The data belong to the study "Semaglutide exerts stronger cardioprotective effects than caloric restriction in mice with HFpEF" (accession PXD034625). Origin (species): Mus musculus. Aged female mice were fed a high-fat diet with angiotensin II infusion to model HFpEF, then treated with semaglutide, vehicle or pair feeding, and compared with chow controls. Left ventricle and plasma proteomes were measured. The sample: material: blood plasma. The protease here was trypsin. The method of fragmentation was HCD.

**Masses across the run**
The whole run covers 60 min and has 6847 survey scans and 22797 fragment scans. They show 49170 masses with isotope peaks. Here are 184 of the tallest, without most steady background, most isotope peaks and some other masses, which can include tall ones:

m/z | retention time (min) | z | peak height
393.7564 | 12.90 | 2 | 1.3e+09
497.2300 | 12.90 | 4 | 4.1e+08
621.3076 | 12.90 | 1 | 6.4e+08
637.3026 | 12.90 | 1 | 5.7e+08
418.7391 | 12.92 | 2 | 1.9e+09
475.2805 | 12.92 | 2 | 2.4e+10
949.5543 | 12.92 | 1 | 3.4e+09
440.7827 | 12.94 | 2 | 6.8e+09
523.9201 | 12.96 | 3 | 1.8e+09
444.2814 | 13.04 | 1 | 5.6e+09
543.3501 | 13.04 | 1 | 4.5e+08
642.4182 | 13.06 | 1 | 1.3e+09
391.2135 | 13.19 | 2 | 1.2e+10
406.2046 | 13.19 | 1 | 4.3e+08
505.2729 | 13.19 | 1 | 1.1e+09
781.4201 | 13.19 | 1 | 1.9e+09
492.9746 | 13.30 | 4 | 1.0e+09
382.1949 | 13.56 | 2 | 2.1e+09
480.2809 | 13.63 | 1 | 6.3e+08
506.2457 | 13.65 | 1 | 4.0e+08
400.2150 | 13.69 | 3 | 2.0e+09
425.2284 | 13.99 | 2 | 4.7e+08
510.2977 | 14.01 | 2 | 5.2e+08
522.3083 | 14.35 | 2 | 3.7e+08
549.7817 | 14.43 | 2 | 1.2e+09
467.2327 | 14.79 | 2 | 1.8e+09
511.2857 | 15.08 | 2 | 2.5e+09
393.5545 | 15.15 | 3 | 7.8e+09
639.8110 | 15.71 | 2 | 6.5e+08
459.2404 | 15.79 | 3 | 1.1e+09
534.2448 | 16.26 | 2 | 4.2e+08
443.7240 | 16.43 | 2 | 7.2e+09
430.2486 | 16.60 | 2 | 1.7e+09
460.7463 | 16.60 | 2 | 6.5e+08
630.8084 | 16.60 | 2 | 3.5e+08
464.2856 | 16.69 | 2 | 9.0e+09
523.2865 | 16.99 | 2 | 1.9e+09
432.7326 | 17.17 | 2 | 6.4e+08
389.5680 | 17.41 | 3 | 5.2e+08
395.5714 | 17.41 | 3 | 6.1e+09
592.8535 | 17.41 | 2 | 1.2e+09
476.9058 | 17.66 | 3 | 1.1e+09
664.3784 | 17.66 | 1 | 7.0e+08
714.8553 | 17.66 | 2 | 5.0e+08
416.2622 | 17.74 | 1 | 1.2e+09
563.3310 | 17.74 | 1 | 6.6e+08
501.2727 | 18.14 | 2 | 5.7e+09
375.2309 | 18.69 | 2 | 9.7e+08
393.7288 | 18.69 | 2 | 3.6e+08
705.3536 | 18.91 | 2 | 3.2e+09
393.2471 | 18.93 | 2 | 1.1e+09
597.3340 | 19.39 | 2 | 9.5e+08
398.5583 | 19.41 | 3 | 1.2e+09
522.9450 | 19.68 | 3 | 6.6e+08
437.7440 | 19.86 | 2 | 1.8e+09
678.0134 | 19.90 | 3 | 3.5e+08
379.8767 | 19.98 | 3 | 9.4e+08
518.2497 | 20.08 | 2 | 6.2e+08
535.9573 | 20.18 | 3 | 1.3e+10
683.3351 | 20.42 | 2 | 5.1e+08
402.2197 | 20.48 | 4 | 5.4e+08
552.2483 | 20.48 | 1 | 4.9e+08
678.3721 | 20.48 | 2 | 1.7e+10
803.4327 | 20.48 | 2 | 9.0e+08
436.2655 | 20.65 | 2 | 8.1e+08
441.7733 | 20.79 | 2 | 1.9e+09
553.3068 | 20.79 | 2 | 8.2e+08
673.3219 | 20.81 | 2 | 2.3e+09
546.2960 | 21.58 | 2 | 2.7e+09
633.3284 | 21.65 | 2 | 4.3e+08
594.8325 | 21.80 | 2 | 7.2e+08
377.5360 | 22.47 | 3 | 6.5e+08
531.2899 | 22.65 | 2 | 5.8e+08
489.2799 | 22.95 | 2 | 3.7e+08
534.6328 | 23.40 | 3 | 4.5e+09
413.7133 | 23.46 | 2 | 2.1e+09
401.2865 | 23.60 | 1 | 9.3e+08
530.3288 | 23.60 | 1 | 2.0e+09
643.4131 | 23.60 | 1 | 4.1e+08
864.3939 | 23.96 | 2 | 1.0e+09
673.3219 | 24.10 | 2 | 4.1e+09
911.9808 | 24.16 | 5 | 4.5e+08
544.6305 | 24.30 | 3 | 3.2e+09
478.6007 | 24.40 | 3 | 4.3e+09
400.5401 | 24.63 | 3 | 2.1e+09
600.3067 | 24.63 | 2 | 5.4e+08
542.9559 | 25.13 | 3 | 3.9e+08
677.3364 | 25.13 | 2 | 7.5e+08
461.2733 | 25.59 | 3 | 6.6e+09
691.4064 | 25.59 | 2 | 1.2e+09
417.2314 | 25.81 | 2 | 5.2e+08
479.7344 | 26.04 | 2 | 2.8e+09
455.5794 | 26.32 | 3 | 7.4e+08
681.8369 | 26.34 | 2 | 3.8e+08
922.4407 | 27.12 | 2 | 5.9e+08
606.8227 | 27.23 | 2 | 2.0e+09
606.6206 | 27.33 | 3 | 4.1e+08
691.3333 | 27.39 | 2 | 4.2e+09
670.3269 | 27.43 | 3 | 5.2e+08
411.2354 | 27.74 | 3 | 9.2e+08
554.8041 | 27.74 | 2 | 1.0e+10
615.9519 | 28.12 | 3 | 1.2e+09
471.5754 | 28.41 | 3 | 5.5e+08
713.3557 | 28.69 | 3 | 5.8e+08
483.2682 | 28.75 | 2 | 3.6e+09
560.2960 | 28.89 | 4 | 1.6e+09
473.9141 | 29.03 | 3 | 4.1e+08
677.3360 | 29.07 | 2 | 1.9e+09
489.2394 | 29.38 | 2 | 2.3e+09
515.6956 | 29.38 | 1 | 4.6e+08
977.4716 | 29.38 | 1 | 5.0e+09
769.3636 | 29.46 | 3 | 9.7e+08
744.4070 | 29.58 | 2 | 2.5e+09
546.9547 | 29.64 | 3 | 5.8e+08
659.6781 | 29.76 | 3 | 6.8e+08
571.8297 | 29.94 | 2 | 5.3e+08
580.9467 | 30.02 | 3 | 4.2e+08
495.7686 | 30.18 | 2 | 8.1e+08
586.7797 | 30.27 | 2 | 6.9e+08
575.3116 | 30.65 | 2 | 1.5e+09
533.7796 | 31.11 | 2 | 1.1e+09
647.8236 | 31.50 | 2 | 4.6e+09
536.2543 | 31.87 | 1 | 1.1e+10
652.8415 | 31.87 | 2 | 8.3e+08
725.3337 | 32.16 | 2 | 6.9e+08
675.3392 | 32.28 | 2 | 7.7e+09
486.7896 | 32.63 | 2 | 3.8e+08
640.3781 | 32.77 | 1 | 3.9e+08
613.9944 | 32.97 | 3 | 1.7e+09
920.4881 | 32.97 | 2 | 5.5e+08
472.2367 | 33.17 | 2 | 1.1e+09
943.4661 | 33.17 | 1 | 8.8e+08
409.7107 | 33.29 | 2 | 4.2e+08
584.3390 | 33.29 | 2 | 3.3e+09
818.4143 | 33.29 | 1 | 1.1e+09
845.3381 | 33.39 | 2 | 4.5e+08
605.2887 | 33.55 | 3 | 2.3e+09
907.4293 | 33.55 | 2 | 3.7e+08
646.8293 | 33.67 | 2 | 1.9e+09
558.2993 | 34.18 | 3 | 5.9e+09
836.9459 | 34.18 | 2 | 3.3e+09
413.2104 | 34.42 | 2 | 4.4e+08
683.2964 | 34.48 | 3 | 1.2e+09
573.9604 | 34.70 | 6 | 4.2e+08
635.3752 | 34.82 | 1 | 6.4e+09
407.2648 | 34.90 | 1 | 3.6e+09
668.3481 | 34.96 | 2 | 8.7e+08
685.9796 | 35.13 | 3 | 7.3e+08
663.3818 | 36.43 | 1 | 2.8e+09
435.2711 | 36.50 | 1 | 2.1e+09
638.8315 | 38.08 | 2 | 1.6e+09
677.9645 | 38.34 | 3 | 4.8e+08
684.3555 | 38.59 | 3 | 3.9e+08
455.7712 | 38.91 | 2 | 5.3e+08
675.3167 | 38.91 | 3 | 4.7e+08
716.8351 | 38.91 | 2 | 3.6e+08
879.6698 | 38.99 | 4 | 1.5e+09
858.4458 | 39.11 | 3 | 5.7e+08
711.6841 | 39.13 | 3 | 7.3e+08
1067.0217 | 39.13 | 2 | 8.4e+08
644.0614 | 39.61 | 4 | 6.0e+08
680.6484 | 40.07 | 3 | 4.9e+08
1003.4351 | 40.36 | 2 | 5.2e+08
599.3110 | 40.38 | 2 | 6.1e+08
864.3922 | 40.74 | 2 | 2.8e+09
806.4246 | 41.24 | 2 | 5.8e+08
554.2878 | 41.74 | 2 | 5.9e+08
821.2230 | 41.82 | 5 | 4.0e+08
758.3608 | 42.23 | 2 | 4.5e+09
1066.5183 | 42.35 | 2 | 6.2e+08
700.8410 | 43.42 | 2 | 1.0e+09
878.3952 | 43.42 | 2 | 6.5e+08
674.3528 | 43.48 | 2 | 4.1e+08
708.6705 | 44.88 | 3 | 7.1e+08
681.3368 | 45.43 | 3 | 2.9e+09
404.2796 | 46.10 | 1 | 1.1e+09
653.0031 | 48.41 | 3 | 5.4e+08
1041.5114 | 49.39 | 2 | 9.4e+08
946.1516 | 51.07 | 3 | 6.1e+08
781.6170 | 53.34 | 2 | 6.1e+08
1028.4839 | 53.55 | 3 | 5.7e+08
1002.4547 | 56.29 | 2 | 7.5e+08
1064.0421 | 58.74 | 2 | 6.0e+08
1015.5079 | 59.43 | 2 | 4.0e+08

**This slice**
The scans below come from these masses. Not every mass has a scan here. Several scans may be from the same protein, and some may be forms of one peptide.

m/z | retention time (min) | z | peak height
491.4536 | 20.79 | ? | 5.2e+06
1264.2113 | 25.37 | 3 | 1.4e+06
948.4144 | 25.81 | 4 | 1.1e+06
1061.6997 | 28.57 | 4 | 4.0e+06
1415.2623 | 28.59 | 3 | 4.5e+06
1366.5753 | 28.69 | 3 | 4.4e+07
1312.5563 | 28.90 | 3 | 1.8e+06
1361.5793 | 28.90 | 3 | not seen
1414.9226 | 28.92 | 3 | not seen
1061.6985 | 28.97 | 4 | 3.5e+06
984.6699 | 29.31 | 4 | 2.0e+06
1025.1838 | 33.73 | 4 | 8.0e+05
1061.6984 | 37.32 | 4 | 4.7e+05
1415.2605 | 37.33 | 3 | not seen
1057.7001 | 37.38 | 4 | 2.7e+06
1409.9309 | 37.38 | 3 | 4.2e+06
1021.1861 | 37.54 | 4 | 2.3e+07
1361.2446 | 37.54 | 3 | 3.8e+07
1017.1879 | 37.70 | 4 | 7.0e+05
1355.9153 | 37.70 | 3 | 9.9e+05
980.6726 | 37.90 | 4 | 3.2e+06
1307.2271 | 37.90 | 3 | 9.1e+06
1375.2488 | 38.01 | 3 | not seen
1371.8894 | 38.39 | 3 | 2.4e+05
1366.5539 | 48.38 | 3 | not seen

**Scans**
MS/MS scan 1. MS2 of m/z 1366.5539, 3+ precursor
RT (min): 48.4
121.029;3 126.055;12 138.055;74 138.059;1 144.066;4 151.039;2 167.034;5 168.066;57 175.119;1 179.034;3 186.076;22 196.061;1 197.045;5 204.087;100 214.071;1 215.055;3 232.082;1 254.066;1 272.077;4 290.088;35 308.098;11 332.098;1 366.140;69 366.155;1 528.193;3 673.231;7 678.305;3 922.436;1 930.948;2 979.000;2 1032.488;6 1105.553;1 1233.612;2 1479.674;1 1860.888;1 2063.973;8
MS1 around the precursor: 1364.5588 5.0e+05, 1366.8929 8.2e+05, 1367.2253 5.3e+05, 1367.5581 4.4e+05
Annotated peaks: none made
Leading candidate: unassigned

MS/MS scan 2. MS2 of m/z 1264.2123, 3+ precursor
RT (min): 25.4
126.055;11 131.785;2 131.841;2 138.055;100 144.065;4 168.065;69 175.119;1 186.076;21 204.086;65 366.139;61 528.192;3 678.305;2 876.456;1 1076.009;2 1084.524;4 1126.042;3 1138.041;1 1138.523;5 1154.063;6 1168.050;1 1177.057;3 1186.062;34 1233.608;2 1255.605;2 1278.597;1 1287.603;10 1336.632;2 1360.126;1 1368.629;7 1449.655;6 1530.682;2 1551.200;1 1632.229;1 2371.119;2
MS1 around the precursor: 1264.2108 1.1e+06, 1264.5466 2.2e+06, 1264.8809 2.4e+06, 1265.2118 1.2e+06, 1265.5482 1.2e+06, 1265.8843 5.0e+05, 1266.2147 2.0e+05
Annotated peaks: none made
Leading candidate: unidentified

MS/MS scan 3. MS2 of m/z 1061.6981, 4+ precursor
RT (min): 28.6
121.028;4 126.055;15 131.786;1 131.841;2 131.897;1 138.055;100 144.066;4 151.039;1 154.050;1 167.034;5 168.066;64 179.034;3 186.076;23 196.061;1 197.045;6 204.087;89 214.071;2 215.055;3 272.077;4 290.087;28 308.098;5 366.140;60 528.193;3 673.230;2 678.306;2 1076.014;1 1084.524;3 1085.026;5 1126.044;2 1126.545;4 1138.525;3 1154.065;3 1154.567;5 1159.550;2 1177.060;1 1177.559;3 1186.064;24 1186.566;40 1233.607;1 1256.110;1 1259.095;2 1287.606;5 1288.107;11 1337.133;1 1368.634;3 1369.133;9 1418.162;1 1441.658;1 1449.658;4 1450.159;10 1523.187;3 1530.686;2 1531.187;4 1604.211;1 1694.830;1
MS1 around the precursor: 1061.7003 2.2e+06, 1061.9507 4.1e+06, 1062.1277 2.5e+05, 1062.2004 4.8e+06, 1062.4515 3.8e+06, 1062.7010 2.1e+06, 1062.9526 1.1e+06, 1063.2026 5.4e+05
Annotated peaks: none made
Leading candidate: no peptide assigned

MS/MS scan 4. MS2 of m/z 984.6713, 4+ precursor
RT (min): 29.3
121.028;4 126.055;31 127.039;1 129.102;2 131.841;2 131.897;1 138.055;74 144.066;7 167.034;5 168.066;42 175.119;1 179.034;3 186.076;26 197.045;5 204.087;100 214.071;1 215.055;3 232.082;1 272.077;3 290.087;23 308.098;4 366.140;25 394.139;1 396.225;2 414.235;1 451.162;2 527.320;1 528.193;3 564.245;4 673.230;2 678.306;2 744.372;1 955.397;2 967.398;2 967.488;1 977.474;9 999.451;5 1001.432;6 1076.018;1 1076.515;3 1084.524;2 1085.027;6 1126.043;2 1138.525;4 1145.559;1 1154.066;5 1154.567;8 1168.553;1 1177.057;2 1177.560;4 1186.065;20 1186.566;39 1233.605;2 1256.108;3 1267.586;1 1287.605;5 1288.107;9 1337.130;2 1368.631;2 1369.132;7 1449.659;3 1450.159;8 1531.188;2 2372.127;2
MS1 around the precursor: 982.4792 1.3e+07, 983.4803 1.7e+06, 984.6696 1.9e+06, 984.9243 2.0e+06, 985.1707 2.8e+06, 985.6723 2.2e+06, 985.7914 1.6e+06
Annotated peaks: none made
Leading candidate: no peptide assigned

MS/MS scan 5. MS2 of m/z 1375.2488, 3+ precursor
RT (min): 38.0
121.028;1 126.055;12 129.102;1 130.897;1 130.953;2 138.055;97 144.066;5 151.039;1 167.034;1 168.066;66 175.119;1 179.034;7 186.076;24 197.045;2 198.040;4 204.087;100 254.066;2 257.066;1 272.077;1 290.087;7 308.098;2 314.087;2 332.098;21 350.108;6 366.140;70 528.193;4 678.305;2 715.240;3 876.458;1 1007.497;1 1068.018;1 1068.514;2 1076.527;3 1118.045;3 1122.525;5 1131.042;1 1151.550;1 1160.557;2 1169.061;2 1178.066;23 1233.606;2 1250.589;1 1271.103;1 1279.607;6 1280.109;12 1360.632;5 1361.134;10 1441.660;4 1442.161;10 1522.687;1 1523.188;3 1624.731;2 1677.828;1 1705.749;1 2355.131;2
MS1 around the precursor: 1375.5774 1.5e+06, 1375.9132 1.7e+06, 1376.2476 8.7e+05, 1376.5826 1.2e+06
Annotated peaks: y_1 +R at 175.119 | b_9 at 876.458 | b_10 +M at 1007.497 | b_11 +D at 1122.525 | b_13 +GA at 1250.589 | b_17 at 1677.828 | ox HexNAc fragment at 138.055 | ox HexNAc fragment at 144.066 | ox HexNAc-2H2O at 168.066 | ox HexNAc-H2O at 186.076 | ox HexNAc at 204.087 | ox NeuGc-H2O at 290.087 | ox NeuGc at 308.098 | ox HexHexNAc at 366.140 | ox Hex2HexNAc at 528.193 | Y0^2+ at 1076.527 | Y1^2+ at 1178.066 | Y2^2+ at 1279.607 | Y3^2+ at 1360.632 | Y4^2+ at 1441.660 | Y5^2+ at 1522.687 | Y1 at 2355.131 | Y2^2+ 13C at 1280.109 | Y3^2+ 13C at 1361.134 | Y4^2+ 13C at 1442.161 | Y5^2+ 13C at 1523.188
Leading candidate: YKGTAGNALMDGASQLVGEN[Glycan:HexNAc5Hex4NeuGc1]R isolated at M+1 (high)

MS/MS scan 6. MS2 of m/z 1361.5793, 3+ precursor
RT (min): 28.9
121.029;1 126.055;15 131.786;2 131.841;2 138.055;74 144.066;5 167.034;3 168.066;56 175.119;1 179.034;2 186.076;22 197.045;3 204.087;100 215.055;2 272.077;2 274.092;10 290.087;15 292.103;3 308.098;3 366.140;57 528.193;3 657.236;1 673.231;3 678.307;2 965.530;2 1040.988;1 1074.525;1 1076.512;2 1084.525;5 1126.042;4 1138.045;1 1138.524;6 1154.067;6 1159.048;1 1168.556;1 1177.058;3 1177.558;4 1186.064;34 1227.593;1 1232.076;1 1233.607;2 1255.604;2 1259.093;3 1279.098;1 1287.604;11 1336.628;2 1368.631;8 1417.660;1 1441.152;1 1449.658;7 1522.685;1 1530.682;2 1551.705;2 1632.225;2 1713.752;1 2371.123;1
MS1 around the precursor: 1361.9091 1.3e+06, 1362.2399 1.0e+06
Annotated peaks: none made
Leading candidate: unassigned

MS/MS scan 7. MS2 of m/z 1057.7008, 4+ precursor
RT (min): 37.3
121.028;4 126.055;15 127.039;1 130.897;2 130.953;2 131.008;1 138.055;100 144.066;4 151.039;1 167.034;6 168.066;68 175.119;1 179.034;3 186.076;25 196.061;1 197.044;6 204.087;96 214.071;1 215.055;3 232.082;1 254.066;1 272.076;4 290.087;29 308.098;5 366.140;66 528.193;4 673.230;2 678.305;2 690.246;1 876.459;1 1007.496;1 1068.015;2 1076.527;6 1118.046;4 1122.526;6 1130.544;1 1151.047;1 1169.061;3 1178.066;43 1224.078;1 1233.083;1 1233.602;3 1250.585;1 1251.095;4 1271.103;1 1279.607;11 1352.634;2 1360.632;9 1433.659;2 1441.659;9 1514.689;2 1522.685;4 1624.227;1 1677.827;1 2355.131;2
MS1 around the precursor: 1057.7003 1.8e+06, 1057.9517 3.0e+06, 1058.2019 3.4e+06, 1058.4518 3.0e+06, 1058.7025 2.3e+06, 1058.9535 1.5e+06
Annotated peaks: y_1 +R at 175.119 | b_9 at 876.459 | b_10 +M at 1007.496 | b_11 +D at 1122.526 | b_13 +GA at 1250.585 | b_17 at 1677.827 | ox HexNAc fragment at 138.055 | ox HexNAc fragment at 144.066 | ox HexNAc-2H2O at 168.066 | ox HexNAc-H2O at 186.076 | ox HexNAc at 204.087 | ox NeuGc-H2O at 290.087 | ox NeuGc at 308.098 | ox HexHexNAc at 366.140 | ox Hex2HexNAc at 528.193 | Y0^2+ at 1076.527 | Y1^2+ at 1178.066 | Y1+Fuc^2+ at 1251.095 | Y2^2+ at 1279.607 | Y2+Fuc^2+ at 1352.634 | Y3^2+ at 1360.632 | Y4^2+ at 1441.659 | Y5^2+ at 1522.685 | Y1 at 2355.131
Leading candidate: YKGTAGNALMDGASQLVGEN[Glycan:HexNAc4Hex5Fuc1NeuGc1]R (high)

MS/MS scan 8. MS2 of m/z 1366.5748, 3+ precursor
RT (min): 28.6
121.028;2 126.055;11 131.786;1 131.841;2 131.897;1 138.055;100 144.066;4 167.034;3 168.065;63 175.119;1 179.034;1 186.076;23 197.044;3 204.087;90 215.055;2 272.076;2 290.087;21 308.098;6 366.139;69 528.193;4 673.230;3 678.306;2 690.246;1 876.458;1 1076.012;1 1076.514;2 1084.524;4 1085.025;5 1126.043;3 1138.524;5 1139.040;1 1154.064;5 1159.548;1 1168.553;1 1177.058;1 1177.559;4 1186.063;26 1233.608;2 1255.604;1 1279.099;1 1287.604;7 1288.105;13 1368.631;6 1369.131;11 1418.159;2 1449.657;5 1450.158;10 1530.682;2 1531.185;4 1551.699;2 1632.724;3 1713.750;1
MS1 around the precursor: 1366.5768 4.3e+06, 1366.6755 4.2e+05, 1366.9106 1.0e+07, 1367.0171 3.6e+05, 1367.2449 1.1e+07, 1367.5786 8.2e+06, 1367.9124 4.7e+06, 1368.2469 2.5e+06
Annotated peaks: none made
Leading candidate: no peptide assigned

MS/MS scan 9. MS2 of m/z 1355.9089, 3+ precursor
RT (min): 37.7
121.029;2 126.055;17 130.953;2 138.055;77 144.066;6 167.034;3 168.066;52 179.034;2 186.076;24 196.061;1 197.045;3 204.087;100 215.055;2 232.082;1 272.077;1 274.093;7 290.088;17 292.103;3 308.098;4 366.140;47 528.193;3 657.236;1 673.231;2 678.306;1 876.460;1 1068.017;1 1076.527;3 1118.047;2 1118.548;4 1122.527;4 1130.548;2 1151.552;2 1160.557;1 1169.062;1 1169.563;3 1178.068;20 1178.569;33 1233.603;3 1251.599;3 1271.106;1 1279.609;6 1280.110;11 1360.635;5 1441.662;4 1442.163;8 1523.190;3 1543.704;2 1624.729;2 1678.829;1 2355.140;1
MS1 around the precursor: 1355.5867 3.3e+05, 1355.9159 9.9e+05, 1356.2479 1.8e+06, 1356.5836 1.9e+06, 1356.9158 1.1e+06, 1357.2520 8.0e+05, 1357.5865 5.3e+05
Annotated peaks: none made
Leading candidate: unidentified

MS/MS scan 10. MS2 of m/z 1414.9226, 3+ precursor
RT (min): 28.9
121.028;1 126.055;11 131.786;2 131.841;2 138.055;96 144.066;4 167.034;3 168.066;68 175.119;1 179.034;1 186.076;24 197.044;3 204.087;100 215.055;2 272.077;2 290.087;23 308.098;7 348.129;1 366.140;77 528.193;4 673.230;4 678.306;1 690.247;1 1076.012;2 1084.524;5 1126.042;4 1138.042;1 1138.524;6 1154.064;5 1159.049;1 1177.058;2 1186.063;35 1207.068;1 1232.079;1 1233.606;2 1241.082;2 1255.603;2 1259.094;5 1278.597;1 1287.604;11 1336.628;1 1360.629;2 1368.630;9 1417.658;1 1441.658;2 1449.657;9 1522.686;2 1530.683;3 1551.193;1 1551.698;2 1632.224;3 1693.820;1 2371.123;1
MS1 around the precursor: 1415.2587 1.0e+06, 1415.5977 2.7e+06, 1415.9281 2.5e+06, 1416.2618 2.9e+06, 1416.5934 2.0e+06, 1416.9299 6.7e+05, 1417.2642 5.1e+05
Annotated peaks: none made
Leading candidate: unknown

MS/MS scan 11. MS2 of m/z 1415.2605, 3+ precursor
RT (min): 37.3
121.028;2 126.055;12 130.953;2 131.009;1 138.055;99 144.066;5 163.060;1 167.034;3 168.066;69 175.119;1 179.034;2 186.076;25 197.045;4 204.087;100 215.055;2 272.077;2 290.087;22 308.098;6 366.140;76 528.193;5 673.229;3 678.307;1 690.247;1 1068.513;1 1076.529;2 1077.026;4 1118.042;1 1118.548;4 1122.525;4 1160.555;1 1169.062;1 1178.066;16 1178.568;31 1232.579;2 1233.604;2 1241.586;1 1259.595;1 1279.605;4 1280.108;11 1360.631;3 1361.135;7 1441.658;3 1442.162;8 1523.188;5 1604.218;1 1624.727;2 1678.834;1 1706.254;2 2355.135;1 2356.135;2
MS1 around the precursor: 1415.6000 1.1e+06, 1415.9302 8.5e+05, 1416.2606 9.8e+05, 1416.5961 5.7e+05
Annotated peaks: none made
Leading candidate: unassigned

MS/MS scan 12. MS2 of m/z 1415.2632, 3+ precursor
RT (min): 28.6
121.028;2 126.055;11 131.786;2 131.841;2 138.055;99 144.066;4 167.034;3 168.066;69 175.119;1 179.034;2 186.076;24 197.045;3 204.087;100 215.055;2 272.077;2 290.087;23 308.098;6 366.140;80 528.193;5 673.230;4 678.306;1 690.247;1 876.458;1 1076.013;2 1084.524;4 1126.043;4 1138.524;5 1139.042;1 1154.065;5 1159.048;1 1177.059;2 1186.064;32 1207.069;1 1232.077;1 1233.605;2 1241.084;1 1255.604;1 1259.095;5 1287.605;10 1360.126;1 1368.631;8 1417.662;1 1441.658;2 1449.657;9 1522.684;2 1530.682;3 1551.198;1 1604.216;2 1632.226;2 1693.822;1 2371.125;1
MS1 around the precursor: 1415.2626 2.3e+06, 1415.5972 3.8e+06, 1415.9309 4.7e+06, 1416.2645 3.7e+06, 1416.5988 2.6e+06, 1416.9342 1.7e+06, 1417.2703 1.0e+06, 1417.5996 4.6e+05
Annotated peaks: y_1 +R at 175.119 | b_9 at 876.458 | b_11 +M[Oxidation]D at 1138.524 | b_17 at 1693.822 | b_15-64 at 1417.662 | ox HexNAc fragment at 138.055 | ox HexNAc fragment at 144.066 | ox HexNAc-2H2O at 168.066 | ox HexNAc-H2O at 186.076 | ox HexNAc at 204.087 | ox NeuGc-H2O at 290.087 | ox NeuGc at 308.098 | ox HexHexNAc at 366.140 | ox Hex2HexNAc at 528.193 | Y0^2+ at 1084.524 | Y1^2+ at 1186.064 | Y1+Fuc^2+ at 1259.095 | Y2^2+ at 1287.605 | Y3^2+ at 1368.631 | Y4^2+ at 1449.657 | Y5^2+ at 1530.682 | Y1 at 2371.125
Leading candidate: YKGTAGNALM[Oxidation]DGASQLVGEN[Glycan:HexNAc4Hex5Fuc1NeuGc1]R (high)

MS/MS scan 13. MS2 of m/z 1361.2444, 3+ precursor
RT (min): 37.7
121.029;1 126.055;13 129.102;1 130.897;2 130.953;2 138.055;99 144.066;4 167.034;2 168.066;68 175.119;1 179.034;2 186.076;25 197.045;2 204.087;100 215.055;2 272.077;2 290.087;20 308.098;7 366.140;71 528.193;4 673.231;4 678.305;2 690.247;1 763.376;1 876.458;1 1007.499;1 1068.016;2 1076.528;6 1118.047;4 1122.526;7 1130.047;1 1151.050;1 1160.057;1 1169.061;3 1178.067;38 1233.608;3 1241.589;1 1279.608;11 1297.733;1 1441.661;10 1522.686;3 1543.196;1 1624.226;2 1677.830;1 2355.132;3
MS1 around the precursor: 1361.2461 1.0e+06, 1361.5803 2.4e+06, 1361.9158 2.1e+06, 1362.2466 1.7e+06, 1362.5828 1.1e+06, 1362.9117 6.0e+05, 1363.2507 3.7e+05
Annotated peaks: y_1 +R at 175.119 | b_8 at 763.376 | b_9 +L at 876.458 | b_10 +M at 1007.499 | b_11 +D at 1122.526 | b_17 at 1677.830 | ox HexNAc fragment at 138.055 | ox HexNAc fragment at 144.066 | ox HexNAc-2H2O at 168.066 | ox HexNAc-H2O at 186.076 | ox HexNAc at 204.087 | ox NeuGc-H2O at 290.087 | ox NeuGc at 308.098 | ox HexHexNAc at 366.140 | ox Hex2HexNAc at 528.193 | Y0^2+ at 1076.528 | Y1^2+ at 1178.067 | Y2^2+ at 1279.608 | Y4^2+ at 1441.661 | Y5^2+ at 1522.686 | Y1 at 2355.132
Leading candidate: YKGTAGNALMDGASQLVGEN[Glycan:HexNAc4Hex5NeuGc1]R (high)

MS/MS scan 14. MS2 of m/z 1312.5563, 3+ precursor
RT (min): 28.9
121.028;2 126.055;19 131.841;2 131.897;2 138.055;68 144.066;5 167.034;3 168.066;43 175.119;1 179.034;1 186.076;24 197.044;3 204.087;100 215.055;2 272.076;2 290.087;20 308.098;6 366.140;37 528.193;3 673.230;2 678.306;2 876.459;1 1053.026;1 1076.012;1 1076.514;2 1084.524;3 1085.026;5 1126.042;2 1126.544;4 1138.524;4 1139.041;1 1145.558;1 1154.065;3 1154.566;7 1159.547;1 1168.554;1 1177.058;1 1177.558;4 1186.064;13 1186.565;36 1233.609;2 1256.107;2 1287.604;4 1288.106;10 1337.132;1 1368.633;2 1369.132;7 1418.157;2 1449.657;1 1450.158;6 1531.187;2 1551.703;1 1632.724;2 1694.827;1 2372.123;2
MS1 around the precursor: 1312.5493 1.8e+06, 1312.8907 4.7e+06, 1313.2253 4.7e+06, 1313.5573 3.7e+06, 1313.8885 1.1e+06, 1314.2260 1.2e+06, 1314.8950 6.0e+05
Annotated peaks: y_1 +R at 175.119 | y_11 at 1145.558 | b_9 at 876.459 | b_11 +M[Oxidation]D at 1138.524 | ox HexNAc fragment at 138.055 | ox HexNAc fragment at 144.066 | ox HexNAc-2H2O at 168.066 | ox HexNAc-H2O at 186.076 | ox HexNAc at 204.087 | ox NeuGc-H2O at 290.087 | ox NeuGc at 308.098 | ox HexHexNAc at 366.140 | ox Hex2HexNAc at 528.193 | Y0^2+ at 1084.524 | Y1^2+ at 1186.064 | Y2^2+ at 1287.604 | Y3^2+ at 1368.633 | Y4^2+ at 1449.657 | Y0^2+ 13C at 1085.026 | Y1^2+ 13C at 1186.565 | Y2^2+ 13C at 1288.106 | Y3^2+ 13C at 1369.132
Leading candidate: YKGTAGNALM[Oxidation]DGASQLVGEN[Glycan:HexNAc4Hex4NeuGc1]R (high)

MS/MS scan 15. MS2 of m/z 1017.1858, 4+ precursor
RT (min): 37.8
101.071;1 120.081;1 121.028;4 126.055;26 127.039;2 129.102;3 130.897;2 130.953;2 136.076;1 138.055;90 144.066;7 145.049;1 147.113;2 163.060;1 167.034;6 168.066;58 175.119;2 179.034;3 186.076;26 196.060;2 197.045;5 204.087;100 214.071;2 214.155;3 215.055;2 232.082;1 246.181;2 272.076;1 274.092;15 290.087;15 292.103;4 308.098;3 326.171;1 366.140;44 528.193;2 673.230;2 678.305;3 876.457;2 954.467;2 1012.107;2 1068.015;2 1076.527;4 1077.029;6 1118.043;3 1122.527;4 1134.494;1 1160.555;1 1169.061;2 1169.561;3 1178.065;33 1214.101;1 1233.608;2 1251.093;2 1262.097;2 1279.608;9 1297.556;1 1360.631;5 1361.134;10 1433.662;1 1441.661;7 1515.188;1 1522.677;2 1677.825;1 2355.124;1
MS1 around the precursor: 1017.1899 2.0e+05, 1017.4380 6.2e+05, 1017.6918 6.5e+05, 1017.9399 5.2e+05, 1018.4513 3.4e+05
Annotated peaks: y_1 +R at 175.119 | b_9 at 876.457 | b_11 +MD at 1122.527 | b_17 at 1677.825 | ox HexNAc fragment at 138.055 | ox HexNAc fragment at 144.066 | ox HexNAc-2H2O at 168.066 | ox HexNAc-H2O at 186.076 | ox HexNAc at 204.087 | ox NeuAc-H2O at 274.092 | ox NeuAc at 292.103 | ox HexHexNAc at 366.140 | ox Hex2HexNAc at 528.193 | Y0^2+ at 1076.527 | Y1^2+ at 1178.065 | Y2^2+ at 1279.608 | Y3^2+ at 1360.631 | Y4^2+ at 1441.661 | Y5^2+ at 1522.677 | Y1 at 2355.124 | immonium Q at 101.071 | immonium Y at 136.076 | Y0^2+ 13C at 1077.029 | Y3^2+ 13C at 1361.134
Leading candidate: YKGTAGNALMDGASQLVGENR carrying about 1914 Da of N-glycan of unsettled composition (high)

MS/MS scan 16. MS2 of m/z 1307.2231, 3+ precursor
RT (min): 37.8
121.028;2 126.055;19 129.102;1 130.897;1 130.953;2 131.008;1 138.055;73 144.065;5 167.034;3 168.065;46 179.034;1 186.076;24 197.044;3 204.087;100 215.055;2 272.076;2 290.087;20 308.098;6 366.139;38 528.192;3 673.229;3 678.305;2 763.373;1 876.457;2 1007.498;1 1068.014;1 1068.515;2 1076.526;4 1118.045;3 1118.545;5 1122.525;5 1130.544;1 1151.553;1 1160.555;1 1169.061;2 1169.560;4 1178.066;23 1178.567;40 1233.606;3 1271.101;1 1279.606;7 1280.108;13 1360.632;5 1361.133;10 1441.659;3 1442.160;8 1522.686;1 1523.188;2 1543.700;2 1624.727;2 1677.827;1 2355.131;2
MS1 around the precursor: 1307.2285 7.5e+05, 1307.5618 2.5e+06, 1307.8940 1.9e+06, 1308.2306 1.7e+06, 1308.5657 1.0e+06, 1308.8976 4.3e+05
Annotated peaks: b_8 at 763.373 | b_9 +L at 876.457 | b_10 +M at 1007.498 | b_11 +D at 1122.525 | b_17 at 1677.827 | ox HexNAc fragment at 138.055 | ox HexNAc fragment at 144.065 | ox HexNAc-2H2O at 168.065 | ox HexNAc-H2O at 186.076 | ox HexNAc at 204.087 | ox NeuGc-H2O at 290.087 | ox NeuGc at 308.098 | ox HexHexNAc at 366.139 | ox Hex2HexNAc at 528.192 | Y0^2+ at 1076.526 | Y1^2+ at 1178.066 | Y2^2+ at 1279.606 | Y3^2+ at 1360.632 | Y4^2+ at 1441.659 | Y5^2+ at 1522.686 | Y1 at 2355.131 | Y1^2+ 13C at 1178.567 | Y2^2+ 13C at 1280.108 | Y3^2+ 13C at 1361.133 | Y4^2+ 13C at 1442.160 | Y5^2+ 13C at 1523.188
Leading candidate: YKGTAGNALMDGASQLVGEN[Glycan:HexNAc4Hex4NeuGc1]R (high)

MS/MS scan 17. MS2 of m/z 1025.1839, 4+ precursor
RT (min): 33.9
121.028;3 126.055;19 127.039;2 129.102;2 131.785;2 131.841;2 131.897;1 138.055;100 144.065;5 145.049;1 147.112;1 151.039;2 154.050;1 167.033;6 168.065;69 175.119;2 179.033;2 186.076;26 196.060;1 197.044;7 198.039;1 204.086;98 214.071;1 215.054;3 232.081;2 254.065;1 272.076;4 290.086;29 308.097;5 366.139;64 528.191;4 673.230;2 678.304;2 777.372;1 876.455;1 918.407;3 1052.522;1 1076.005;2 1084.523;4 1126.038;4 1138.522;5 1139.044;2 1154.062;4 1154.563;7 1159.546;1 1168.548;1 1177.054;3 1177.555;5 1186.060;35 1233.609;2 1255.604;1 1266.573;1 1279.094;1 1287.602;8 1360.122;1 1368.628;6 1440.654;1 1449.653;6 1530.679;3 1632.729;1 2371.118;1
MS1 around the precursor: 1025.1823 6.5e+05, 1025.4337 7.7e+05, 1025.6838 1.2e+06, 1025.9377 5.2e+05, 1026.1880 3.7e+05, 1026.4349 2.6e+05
Annotated peaks: y_1 +R at 175.119 | b_9 at 876.455 | b_11 +M[Oxidation]D at 1138.522 | b_13 +GA at 1266.573 | ox HexNAc fragment at 138.055 | ox HexNAc fragment at 144.065 | ox HexNAc-2H2O at 168.065 | ox HexNAc-H2O at 186.076 | ox HexNAc at 204.086 | ox NeuGc-H2O at 290.086 | ox NeuGc at 308.097 | ox HexHexNAc at 366.139 | ox Hex2HexNAc at 528.191 | Y0^2+ at 1084.523 | Y1^2+ at 1186.060 | Y2^2+ at 1287.602 | Y3^2+ at 1368.628 | Y4^2+ at 1449.653 | Y5^2+ at 1530.679 | Y1 at 2371.118
Leading candidate: YKGTAGNALM[Oxidation]DGASQLVGEN[Glycan:HexNAc4Hex5NeuGc1]R (high)

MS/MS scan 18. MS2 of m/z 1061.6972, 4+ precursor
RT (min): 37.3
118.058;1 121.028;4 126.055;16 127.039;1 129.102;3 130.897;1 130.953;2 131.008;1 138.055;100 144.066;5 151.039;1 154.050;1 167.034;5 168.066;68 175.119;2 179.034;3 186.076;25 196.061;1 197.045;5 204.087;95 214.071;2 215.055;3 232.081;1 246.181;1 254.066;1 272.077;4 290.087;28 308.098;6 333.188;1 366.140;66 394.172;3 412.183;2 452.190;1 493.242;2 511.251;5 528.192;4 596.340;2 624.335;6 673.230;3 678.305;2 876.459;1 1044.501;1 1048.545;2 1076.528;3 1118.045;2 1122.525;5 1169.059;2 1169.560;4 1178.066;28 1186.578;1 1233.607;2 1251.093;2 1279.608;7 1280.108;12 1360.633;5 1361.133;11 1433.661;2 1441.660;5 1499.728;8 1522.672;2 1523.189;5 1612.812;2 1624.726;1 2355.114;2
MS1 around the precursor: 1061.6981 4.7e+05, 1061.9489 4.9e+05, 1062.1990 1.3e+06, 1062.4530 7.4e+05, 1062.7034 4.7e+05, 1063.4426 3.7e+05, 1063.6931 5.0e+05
Annotated peaks: none made
Leading candidate: unknown

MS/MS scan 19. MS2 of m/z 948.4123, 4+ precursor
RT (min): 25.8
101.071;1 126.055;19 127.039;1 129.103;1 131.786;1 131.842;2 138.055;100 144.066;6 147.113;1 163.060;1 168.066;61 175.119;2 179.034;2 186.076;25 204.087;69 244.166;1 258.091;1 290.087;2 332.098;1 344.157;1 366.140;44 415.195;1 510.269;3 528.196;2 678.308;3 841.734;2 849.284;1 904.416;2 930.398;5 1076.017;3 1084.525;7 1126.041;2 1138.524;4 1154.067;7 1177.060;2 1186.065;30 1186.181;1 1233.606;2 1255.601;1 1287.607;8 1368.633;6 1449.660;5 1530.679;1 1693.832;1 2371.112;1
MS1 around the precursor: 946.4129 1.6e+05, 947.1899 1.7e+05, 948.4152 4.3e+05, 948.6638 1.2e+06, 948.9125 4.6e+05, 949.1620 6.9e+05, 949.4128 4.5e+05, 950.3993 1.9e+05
Annotated peaks: none made
Leading candidate: not identified

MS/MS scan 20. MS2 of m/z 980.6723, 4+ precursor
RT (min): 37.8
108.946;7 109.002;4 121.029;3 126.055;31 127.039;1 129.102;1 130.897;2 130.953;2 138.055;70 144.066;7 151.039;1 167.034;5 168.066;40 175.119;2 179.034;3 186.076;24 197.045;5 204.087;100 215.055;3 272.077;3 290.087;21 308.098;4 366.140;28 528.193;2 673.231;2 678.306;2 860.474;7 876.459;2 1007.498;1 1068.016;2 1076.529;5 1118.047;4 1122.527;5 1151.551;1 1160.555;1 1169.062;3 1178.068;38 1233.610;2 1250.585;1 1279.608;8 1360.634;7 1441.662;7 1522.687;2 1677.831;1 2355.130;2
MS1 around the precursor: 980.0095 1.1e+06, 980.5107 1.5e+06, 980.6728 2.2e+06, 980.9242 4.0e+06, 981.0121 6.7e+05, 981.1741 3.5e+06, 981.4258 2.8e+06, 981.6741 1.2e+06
Annotated peaks: y_1 +R at 175.119 | b_9 at 876.459 | b_10 +M at 1007.498 | b_11 +D at 1122.527 | b_13 +GA at 1250.585 | b_17 at 1677.831 | ox HexNAc fragment at 138.055 | ox HexNAc fragment at 144.066 | ox HexNAc-2H2O at 168.066 | ox HexNAc-H2O at 186.076 | ox HexNAc at 204.087 | ox NeuGc-H2O at 290.087 | ox NeuGc at 308.098 | ox HexHexNAc at 366.140 | ox Hex2HexNAc at 528.193 | Y0^2+ at 1076.529 | Y1^2+ at 1178.068 | Y2^2+ at 1279.608 | Y3^2+ at 1360.634 | Y4^2+ at 1441.662 | Y5^2+ at 1522.687 | Y1 at 2355.130
Leading candidate: YKGTAGNALMDGASQLVGEN[Glycan:HexNAc4Hex4NeuGc1]R (high)

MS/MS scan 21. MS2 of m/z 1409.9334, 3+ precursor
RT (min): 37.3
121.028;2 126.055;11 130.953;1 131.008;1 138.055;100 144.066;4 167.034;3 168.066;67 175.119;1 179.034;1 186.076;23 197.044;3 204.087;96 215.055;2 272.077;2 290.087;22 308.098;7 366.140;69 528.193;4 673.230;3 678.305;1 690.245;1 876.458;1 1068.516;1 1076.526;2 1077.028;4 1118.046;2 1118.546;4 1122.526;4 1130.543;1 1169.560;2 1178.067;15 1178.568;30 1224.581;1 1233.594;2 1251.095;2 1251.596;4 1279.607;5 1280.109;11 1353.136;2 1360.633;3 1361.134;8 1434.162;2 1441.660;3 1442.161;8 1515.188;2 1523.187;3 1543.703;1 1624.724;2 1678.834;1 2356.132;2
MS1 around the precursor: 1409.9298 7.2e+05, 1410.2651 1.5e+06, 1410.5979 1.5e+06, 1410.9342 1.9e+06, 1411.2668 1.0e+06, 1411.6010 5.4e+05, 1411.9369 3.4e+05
Annotated peaks: none made
Leading candidate: not identified

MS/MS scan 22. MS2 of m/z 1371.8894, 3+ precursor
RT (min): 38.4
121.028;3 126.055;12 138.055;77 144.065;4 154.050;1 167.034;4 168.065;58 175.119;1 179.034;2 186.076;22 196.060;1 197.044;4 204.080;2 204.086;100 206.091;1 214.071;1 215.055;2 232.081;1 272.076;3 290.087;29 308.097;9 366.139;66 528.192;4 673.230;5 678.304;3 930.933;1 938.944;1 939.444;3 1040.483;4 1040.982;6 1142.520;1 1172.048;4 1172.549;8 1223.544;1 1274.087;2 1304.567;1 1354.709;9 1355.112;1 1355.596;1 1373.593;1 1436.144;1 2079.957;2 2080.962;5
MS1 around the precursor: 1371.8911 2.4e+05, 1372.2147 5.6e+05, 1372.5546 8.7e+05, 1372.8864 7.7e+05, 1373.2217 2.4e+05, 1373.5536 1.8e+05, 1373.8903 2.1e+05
Annotated peaks: none made
Leading candidate: unidentified

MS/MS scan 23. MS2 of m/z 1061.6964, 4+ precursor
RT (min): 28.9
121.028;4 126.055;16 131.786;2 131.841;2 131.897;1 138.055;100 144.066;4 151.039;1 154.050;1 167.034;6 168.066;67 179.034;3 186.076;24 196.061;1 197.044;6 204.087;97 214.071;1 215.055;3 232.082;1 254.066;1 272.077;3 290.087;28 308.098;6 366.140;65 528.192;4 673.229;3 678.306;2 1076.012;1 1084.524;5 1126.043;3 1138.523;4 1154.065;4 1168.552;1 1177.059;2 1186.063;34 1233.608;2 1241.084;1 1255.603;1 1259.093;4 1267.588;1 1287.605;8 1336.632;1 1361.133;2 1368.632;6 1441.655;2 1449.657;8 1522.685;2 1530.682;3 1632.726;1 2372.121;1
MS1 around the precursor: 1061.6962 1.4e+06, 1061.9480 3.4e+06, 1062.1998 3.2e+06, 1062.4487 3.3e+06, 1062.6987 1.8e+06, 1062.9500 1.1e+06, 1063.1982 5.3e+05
Annotated peaks: none made
Leading candidate: none found

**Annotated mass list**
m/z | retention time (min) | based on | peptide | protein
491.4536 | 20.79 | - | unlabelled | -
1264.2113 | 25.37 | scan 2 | unlabelled | -
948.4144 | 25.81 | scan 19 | unlabelled | -
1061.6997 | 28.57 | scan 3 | unlabelled | -
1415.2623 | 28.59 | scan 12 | YKGTAGNALM[Oxidation]DGASQLVGEN[Glycan:HexNAc4Hex5Fuc1NeuGc1]R | Fgb
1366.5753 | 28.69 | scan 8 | unlabelled | -
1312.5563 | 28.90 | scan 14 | YKGTAGNALM[Oxidation]DGASQLVGEN[Glycan:HexNAc4Hex4NeuGc1]R | Fgb
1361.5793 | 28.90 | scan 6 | unlabelled | -
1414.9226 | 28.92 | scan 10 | unlabelled | -
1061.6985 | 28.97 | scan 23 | unlabelled | -
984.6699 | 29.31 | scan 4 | unlabelled | -
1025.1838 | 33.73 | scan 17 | YKGTAGNALM[Oxidation]DGASQLVGEN[Glycan:HexNAc4Hex5NeuGc1]R | Fgb
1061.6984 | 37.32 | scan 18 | unlabelled | -
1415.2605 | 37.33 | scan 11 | unlabelled | -
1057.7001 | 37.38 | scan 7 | YKGTAGNALMDGASQLVGEN[Glycan:HexNAc4Hex5Fuc1NeuGc1]R | Fgb
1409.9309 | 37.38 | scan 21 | unlabelled | -
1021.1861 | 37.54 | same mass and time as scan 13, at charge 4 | YKGTAGNALMDGASQLVGEN[Glycan:HexNAc4Hex5NeuGc1]R | Fgb
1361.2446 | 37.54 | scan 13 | YKGTAGNALMDGASQLVGEN[Glycan:HexNAc4Hex5NeuGc1]R | Fgb
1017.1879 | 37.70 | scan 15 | YKGTAGNALMDGASQLVGENR plus an N-glycan near 1914 Da; its composition is open | Fgb
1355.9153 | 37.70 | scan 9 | unlabelled | -
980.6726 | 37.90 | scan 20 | YKGTAGNALMDGASQLVGEN[Glycan:HexNAc4Hex4NeuGc1]R | Fgb
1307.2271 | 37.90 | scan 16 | YKGTAGNALMDGASQLVGEN[Glycan:HexNAc4Hex4NeuGc1]R | Fgb
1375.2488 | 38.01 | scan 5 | YKGTAGNALMDGASQLVGEN[Glycan:HexNAc5Hex4NeuGc1]R isolated at M+1 | Fgb
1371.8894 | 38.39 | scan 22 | unlabelled | -
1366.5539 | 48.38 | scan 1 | unlabelled | -